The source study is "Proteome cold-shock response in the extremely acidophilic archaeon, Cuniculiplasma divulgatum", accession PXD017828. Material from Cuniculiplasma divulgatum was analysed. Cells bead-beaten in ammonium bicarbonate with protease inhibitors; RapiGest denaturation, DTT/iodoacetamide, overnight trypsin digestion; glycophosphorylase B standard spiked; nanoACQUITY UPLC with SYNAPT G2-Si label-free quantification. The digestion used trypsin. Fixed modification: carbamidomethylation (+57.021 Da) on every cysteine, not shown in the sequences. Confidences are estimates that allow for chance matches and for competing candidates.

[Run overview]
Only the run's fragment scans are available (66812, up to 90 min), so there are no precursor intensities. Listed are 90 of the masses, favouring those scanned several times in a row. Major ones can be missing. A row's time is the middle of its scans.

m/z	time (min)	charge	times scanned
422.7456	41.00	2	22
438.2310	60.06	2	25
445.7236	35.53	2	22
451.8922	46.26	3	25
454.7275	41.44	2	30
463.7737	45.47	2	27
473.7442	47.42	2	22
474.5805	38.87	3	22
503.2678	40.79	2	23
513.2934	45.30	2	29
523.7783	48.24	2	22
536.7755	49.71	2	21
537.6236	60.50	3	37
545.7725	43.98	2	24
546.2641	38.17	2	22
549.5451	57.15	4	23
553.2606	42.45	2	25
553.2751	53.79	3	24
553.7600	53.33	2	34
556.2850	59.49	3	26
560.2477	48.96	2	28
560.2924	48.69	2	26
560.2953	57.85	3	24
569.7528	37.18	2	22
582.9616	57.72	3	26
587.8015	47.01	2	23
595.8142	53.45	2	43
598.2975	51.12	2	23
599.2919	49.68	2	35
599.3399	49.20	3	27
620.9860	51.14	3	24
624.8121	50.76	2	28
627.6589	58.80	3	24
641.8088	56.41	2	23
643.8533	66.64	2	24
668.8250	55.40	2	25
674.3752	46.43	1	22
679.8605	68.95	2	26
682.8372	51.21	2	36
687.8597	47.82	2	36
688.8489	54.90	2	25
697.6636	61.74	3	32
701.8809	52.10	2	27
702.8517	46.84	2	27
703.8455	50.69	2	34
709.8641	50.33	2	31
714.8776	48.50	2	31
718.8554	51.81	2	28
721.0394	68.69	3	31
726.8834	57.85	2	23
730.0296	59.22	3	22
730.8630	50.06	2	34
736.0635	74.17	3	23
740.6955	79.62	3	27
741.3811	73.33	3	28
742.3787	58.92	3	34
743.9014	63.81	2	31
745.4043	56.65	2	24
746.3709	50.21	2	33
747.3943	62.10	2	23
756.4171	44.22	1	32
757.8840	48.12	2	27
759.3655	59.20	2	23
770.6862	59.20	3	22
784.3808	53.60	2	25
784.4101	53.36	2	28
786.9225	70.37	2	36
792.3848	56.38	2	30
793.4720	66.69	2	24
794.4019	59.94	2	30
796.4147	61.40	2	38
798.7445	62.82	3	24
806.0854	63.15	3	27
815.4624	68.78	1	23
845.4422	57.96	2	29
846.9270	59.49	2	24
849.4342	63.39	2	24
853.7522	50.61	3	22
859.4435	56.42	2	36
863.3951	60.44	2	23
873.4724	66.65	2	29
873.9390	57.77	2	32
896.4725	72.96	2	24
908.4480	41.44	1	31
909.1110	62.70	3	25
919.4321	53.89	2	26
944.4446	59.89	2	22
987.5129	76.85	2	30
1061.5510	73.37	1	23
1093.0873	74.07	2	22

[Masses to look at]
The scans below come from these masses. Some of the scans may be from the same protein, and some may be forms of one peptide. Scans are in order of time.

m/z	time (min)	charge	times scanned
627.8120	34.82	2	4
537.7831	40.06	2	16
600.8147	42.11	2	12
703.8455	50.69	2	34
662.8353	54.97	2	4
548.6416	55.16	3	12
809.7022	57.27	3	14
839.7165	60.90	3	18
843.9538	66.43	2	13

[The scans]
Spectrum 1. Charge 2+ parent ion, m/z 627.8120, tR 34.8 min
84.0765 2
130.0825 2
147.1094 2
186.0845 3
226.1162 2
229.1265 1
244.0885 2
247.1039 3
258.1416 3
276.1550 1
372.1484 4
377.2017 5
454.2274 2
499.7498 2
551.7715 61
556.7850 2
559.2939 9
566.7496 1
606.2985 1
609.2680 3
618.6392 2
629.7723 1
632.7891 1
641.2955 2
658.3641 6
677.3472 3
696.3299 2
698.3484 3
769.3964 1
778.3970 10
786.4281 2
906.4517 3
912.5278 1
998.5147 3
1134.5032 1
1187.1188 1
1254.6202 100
Interpretation: GAGADPQVGNAAAR (prob. 90%)
Matched peaks:
ion	m/z
b(3)	186.0845
y(2)-NH3	229.1265
b(5)	372.1484
y(10)^2+	499.7498
y(6)	559.2939
y(7)	658.3641
b(8)	696.3299
y(8)-NH3	769.3964
y(8)	786.4281
y(10)	998.5147
p	1254.6202

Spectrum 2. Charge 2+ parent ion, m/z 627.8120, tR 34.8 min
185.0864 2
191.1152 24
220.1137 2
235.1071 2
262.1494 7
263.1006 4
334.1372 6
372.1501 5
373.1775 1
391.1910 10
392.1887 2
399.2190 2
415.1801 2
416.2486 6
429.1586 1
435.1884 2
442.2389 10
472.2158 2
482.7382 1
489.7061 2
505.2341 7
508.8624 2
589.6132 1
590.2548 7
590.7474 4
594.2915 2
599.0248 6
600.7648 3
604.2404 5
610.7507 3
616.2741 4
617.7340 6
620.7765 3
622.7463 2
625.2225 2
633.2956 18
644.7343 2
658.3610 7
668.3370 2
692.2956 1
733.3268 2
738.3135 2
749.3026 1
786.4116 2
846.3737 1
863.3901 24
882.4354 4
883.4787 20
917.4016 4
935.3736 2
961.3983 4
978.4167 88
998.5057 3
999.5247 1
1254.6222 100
The same precursor as scan 1 and at about the same time. Shared peaks include that scan's b(5), y(7), y(8) and y(10).
Interpretation: GAGADPQVGNAAAR (prob. 90%)
Matched peaks:
ion	m/z
b(5)	372.1501
y(9)^2+	442.2389
y(7)	658.3610
y(8)	786.4116
y(9)	883.4787
y(10)	998.5057
p	1254.6222

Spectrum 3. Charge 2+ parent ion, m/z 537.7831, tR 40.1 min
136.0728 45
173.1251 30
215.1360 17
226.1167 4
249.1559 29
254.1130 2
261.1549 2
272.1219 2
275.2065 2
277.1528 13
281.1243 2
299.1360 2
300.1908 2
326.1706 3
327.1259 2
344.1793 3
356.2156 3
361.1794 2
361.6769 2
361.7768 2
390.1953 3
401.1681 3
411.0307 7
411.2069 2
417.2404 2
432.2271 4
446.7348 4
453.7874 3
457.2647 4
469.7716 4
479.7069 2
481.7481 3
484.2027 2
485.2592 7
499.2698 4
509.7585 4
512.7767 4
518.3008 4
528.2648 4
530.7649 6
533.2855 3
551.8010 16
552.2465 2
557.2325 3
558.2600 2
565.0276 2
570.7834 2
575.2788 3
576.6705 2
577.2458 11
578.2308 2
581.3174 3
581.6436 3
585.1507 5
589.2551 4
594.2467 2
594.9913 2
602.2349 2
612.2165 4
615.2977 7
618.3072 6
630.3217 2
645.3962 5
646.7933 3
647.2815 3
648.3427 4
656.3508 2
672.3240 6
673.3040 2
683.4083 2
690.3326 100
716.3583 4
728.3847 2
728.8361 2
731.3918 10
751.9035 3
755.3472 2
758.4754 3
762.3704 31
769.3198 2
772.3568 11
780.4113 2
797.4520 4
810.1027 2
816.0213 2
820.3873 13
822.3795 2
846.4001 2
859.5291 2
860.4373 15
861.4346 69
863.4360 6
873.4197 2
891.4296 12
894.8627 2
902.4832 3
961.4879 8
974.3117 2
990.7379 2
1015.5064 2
Interpretation: LTELVEENK (prob. 90%)
Matched peaks:
ion	m/z
b(2)	215.1360
y(2)	261.1549
b(3)-H2O	326.1706
b(3)	344.1793
y(3)	390.1953
b(4)	457.2647
y(5)	618.3072
y(6)	731.3918
y(7)	860.4373
y(8)	961.4879

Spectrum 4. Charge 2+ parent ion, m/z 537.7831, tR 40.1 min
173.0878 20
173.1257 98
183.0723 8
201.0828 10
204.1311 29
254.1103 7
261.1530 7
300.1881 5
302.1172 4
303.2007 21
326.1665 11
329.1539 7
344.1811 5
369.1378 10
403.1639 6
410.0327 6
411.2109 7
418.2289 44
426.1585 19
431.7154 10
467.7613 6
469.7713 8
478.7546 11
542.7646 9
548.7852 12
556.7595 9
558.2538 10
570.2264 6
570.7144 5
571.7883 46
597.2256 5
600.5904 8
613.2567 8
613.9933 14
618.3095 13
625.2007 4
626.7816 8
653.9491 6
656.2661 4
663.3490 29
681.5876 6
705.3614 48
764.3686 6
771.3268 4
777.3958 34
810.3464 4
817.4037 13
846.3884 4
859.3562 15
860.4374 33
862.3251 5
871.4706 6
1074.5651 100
Same precursor as scan 3 and at about the same time. The peaks in common include scan 3's b(3), y(2), y(5) and y(7).
Interpretation: LTELVEENK (prob. 90%)
Matched peaks:
ion	m/z
y(2)	261.1530
b(3)-H2O	326.1665
b(3)	344.1811
y(5)	618.3095
y(7)	860.4374
p	1074.5651

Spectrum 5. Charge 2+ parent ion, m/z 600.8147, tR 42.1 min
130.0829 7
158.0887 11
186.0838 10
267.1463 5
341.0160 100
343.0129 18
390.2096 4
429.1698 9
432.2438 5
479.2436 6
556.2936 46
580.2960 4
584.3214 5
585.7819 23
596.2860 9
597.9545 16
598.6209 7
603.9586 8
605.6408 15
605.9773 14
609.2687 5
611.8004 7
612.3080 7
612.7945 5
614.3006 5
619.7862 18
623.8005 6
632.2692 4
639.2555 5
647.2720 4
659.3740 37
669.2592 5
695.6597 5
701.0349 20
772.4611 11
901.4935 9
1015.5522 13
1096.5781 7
Interpretation: NANEIINGEVK (prob. 99%)
Matched peaks:
ion	m/z
b(2)	186.0838
b(4)	429.1698
y(4)	432.2438
y(6)	659.3740
y(7)	772.4611
y(8)	901.4935
y(9)	1015.5522

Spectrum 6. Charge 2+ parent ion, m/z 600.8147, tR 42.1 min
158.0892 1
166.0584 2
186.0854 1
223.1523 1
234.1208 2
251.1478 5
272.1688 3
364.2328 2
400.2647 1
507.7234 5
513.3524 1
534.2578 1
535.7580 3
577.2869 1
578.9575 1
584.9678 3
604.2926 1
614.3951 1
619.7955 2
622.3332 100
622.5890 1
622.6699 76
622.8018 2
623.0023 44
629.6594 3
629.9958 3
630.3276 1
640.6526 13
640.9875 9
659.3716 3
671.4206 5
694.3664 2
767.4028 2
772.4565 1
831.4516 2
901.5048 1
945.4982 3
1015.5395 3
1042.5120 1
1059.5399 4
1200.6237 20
Same precursor as scan 5 and at about the same time. Recurring here: that scan's b(2), y(6), y(7), y(8) and y(9).
Interpretation: NANEIINGEVK (prob. 90%)
Matched peaks:
ion	m/z
b(2)	186.0854
y(6)	659.3716
y(7)	772.4565
y(8)	901.5048
y(9)	1015.5395
p	1200.6237

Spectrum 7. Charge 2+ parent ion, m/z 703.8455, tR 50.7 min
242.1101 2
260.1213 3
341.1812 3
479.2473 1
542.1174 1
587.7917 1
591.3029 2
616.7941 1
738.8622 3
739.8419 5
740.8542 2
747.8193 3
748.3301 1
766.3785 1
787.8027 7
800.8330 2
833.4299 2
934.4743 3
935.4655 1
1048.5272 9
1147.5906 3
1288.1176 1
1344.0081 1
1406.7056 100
Interpretation: SATVNTELSDLEK (prob. 90%)
Matched peaks:
ion	m/z
b(3)-H2O	242.1101
b(3)	260.1213
b(4)-H2O	341.1812
y(5)	591.3029
y(7)	833.4299
y(8)	934.4743
y(9)	1048.5272
y(10)	1147.5906
p	1406.7056

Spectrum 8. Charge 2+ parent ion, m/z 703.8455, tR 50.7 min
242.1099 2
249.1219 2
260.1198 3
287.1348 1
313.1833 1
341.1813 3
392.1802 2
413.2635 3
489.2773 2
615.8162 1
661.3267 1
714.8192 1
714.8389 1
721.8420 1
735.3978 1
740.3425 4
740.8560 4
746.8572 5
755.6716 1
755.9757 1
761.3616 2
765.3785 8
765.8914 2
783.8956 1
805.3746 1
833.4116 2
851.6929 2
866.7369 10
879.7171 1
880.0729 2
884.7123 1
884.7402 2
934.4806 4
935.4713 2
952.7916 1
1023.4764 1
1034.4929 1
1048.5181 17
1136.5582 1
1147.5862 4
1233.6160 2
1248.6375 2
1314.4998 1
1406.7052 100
The same precursor as scan 7 and at about the same time. Recurring here: scan 7's b(3), y(7), y(8), y(9) and y(10).
Interpretation: SATVNTELSDLEK (prob. 90%)
Matched peaks:
ion	m/z
b(3)-H2O	242.1099
b(3)	260.1198
b(4)-H2O	341.1813
y(11)-H2O^2+	615.8162
y(7)	833.4116
y(8)	934.4806
y(9)	1048.5181
y(10)	1147.5862
y(11)	1248.6375
p	1406.7052

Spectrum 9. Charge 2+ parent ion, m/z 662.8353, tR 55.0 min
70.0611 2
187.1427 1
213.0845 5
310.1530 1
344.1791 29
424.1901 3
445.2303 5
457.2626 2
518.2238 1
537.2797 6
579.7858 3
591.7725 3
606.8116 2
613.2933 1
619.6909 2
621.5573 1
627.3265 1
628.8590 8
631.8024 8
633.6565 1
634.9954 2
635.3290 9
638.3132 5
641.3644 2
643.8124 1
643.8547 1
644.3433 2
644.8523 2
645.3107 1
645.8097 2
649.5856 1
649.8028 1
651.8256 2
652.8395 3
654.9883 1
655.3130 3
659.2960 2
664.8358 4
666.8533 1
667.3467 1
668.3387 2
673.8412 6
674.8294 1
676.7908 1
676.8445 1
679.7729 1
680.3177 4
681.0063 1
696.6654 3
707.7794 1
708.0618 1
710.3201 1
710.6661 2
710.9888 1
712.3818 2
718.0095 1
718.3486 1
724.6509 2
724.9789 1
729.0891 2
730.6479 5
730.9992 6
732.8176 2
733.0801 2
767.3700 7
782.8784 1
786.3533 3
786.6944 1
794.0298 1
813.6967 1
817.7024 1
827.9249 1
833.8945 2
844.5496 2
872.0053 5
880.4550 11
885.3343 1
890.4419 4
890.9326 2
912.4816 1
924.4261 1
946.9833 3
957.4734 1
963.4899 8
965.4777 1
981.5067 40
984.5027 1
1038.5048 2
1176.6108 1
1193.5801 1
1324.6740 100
Interpretation: TLETM(+15.99)SEKIEK (prob. 60%)
Matched peaks:
ion	m/z
a(2)	187.1427
b(3)	344.1791
b(4)	445.2303
y(7)	880.4550
y(8)-H2O	963.4899
y(8)	981.5067
p	1324.6740

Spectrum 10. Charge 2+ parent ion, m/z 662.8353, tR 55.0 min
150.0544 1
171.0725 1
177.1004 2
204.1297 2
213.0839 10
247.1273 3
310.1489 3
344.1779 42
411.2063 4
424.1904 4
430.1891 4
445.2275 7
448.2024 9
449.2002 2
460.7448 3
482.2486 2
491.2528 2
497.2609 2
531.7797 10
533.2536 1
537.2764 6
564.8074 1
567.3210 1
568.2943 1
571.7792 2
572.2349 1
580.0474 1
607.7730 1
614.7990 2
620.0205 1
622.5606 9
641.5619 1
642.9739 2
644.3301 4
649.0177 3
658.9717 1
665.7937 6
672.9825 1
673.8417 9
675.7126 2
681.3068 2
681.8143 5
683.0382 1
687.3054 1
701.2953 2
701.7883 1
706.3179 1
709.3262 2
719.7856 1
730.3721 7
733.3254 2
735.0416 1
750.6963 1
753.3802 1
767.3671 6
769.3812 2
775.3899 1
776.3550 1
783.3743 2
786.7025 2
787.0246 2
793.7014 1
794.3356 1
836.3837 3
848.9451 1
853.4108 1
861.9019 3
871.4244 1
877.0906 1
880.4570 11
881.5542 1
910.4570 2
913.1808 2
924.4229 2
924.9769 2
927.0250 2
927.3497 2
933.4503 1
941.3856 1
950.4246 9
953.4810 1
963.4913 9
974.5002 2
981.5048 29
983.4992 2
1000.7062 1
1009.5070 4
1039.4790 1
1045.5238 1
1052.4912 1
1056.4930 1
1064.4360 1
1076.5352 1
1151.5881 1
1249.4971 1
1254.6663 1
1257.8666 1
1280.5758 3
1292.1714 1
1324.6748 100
Interpretation: TLETM(+15.99)SEKIEK (prob. 55%)
Matched peaks:
ion	m/z
b(3)	344.1779
b(4)	445.2275
y(8)-H2O^2+	482.2486
y(8)^2+	491.2528
y(7)	880.4570
y(8)-H2O	963.4913
y(8)	981.5048
p	1324.6748

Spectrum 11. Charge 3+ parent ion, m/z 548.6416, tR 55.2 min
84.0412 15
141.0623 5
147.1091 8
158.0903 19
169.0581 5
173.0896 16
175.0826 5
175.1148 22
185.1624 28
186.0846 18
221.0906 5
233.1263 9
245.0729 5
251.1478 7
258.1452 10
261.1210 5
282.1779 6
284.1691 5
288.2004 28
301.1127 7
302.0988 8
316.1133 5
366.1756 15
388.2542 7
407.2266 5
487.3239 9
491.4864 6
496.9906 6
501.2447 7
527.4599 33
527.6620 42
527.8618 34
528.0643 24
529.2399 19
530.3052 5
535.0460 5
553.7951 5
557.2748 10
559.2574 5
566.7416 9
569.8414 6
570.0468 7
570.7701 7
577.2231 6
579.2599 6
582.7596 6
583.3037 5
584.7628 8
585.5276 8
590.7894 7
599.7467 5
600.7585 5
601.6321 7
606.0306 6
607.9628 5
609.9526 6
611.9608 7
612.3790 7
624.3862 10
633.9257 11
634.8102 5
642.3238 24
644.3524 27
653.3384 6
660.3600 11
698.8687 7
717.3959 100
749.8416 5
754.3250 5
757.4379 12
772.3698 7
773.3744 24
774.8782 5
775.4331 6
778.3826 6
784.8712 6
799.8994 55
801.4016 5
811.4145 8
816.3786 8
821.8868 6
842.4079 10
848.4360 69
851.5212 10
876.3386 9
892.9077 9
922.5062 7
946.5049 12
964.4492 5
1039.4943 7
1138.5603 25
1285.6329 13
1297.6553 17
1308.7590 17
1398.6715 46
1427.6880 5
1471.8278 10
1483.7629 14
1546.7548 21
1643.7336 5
Interpretation: ATYPNTGLKPLEALR (prob. 90%)
Matched peaks:
ion	m/z
y(1)-NH3	158.0903
b(2)	173.0896
y(2)	288.2004
b(5)-H2O	529.2399
b(9)	946.5049
y(12)	1308.7590
y(13)	1471.8278

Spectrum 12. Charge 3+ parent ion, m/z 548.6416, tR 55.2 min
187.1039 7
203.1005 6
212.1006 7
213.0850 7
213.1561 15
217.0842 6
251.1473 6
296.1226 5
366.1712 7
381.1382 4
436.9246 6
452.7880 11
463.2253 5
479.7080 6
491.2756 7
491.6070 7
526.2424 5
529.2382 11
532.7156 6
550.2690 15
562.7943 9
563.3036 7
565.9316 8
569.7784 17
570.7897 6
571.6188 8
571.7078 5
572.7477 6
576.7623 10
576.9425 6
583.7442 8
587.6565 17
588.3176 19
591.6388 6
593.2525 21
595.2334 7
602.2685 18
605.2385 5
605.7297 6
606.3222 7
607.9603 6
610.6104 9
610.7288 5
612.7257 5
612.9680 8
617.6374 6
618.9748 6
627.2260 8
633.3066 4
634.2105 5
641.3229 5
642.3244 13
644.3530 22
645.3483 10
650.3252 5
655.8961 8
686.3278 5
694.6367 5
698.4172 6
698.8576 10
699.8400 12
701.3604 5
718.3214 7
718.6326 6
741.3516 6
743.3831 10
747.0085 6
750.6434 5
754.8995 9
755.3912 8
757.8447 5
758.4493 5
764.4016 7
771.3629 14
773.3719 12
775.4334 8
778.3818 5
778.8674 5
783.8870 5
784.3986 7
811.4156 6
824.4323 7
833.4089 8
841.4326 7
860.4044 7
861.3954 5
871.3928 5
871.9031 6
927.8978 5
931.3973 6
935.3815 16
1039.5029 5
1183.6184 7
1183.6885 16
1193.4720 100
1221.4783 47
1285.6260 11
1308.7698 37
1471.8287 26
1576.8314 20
Interpretation: ATYPNTGLKPLEALR (prob. 60%)
Matched peaks:
ion	m/z
y(12)^3+	436.9246
b(5)-H2O	529.2382
y(6)	698.4172
y(12)	1308.7698
y(13)	1471.8287

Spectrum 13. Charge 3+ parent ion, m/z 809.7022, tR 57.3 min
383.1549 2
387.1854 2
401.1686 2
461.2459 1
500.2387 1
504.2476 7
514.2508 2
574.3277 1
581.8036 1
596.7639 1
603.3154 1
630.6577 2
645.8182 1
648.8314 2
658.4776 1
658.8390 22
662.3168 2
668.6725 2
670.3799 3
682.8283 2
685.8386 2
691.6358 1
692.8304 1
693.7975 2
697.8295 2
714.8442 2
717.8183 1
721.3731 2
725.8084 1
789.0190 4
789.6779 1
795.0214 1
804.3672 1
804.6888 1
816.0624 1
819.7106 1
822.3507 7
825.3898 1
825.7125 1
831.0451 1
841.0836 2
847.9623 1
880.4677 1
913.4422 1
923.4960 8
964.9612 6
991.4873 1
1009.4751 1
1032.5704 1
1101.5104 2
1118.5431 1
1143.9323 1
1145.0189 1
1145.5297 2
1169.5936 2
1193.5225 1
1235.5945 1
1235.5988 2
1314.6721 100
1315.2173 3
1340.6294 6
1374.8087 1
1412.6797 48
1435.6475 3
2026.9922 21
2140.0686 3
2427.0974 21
Interpretation: VMEACESALNSPFNSSEISQAR (prob. 60%)
Matched peaks:
ion	m/z
y(7)-NH3^2+	387.1854
y(4)	461.2459
y(5)	574.3277
y(9)	991.4873
y(11)	1235.5988
p	2427.0974

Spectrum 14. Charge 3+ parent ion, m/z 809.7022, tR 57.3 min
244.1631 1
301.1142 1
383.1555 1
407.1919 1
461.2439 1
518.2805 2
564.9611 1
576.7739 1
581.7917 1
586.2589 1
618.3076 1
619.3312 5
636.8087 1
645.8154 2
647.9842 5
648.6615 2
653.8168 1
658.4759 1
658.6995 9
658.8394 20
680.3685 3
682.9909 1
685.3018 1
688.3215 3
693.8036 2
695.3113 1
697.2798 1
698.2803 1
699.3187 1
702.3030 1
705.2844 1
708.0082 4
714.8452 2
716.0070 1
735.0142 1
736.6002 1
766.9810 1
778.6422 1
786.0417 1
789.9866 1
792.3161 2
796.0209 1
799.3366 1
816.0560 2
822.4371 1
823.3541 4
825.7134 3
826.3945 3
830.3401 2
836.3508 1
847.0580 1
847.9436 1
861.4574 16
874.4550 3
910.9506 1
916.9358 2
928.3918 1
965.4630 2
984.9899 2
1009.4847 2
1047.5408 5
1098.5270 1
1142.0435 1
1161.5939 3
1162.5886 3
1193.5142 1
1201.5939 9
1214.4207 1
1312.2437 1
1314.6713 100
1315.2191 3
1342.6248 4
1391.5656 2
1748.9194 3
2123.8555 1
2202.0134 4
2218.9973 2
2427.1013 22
Interpretation: VMEACESALNSPFNSSEISQAR (prob. 60%)
Matched peaks:
ion	m/z
y(4)	461.2439
y(11)^2+	618.3076
p	2427.1013

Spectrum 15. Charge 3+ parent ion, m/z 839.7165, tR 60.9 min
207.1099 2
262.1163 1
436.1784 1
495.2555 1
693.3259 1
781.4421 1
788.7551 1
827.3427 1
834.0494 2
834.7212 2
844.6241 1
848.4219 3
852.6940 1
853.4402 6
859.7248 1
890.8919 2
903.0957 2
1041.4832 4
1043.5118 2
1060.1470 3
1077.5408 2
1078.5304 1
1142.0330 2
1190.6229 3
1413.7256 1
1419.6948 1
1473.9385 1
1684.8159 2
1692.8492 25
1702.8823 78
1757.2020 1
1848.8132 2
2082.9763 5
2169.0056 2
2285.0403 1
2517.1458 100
Interpretation: SFNSPYCEISFAAANTDASHLSK (prob. 60%)
Matched peaks:
ion	m/z
a(2)	207.1099
b(4)	436.1784
p-NH3^3+	834.0494
y(19)^2+	1041.4832
y(10)	1043.5118
y(21)^2+	1142.0330
y(14)	1419.6948
y(20)	2169.0056
p	2517.1458

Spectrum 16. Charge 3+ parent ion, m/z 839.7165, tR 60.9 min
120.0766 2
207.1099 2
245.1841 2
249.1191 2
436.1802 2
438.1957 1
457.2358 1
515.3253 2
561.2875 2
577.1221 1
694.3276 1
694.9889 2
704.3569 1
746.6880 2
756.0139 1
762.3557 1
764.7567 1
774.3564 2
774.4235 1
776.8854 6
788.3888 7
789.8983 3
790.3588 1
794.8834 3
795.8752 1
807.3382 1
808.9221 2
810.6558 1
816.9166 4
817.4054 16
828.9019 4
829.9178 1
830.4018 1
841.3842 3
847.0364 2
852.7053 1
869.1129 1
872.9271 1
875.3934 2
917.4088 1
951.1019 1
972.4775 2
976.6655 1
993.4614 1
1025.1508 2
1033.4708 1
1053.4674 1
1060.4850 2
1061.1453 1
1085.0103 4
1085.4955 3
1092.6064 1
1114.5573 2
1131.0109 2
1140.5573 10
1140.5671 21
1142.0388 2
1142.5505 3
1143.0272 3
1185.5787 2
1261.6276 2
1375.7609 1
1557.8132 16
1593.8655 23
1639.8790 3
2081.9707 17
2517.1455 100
Interpretation: SFNSPYCEISFAAANTDASHLSK (prob. 90%)
Matched peaks:
ion	m/z
a(2)	207.1099
b(4)	436.1802
y(9)	972.4775
y(20)^2+	1085.0103
y(11)	1114.5573
y(21)^2+	1142.0388
y(21)^2+ iso1	1142.5505
y(12)	1185.5787
y(19)	2081.9707
p	2517.1455

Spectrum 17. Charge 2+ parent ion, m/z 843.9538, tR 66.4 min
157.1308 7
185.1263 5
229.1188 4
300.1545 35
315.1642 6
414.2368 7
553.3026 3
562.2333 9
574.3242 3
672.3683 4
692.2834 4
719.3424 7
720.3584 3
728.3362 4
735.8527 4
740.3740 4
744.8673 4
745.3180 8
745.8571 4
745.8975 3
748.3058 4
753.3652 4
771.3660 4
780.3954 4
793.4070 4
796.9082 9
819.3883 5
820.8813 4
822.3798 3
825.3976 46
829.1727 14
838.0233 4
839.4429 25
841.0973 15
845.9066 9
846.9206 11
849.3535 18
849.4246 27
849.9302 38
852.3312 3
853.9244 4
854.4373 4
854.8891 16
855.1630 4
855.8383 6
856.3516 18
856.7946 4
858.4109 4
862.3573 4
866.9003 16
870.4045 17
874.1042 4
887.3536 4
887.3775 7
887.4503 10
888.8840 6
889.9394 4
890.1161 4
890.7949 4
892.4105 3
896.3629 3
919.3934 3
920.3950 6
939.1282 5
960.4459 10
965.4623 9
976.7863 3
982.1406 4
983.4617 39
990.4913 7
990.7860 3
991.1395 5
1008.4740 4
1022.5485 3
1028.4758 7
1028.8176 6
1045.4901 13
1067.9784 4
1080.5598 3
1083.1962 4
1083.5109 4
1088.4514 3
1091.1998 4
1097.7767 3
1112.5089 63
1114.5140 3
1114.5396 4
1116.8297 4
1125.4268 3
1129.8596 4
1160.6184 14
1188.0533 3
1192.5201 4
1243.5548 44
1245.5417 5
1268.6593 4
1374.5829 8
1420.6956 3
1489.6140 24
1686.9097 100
Interpretation: NSIVIGIASLPMASEGK (prob. 90%)
Matched peaks:
ion	m/z
b(3)	315.1642
b(4)	414.2368
y(7)	719.3424
y(10)	990.4913
y(12)	1160.6184
p	1686.9097

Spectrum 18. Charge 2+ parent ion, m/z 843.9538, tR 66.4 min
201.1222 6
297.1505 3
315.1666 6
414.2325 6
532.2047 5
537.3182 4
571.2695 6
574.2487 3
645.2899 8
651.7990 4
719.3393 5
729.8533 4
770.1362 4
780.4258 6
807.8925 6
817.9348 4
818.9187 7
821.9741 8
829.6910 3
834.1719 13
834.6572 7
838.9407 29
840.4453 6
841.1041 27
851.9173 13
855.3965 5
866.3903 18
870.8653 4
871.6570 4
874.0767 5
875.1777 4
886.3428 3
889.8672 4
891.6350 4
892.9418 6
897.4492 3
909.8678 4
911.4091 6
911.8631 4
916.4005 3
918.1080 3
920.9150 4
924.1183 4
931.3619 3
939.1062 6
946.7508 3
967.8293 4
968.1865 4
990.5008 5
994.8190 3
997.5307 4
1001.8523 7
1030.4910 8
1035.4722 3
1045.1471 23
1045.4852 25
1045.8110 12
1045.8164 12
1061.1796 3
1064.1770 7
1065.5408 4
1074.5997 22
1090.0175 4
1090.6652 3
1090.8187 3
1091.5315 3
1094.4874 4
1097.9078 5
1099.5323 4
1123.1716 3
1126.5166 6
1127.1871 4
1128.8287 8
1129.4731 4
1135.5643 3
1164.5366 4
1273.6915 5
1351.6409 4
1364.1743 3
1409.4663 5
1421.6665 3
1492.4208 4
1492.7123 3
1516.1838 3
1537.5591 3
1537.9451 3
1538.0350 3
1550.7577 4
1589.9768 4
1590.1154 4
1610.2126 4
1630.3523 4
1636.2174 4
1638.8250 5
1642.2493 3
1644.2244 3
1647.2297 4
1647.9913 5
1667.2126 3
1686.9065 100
The same precursor as scan 17 and at about the same time. The peaks in common include that scan's b(3), b(4), y(7) and y(10).
Interpretation: NSIVIGIASLPMASEGK (prob. 90%)
Matched peaks:
ion	m/z
b(3)-H2O	297.1505
b(3)	315.1666
b(4)	414.2325
y(7)	719.3393
y(10)	990.5008
y(13)	1273.6915
p	1686.9065

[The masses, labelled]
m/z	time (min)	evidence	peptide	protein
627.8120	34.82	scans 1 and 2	GAGADPQVGNAAAR	ftsZ
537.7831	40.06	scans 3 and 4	LTELVEENK	ftsZ
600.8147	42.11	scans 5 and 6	NANEIINGEVK	Putative snRNP Sm-like protein (A0A1N5VXY6)
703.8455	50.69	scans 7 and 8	SATVNTELSDLEK	ftsZ
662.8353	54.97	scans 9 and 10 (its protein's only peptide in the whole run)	TLETM(+15.99)SEKIEK (uncertain)	polC, if the peptide is right (rests on one peptide)
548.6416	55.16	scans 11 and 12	ATYPNTGLKPLEALR	Putative snRNP Sm-like protein (A0A1N5VXY6)
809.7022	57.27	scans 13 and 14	VMEACESALNSPFNSSEISQAR (uncertain)	ftsZ, if the peptide is right
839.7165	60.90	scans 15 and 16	SFNSPYCEISFAAANTDASHLSK	ftsZ
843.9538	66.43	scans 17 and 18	NSIVIGIASLPMASEGK	ftsZ

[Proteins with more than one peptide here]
- Scans 1, 2, 3, 4, 7, 8, 16, 17 and 18: 5 peptides of Cell division protein FtsZ (ftsZ, A0A1N5U8W9). These scans cover residues 22-30, 53-75, 93-106, 148-164 and 226-238 of its 356 residues. Scans 13, 14 and 15 may belong here too.
- Scans 5, 6 and 11: 2 peptides of Putative snRNP Sm-like protein (CPM_1538, A0A1N5VXY6). These scans cover residues 2-16 and 50-60 of its 82 residues. Scan 12 may belong here too.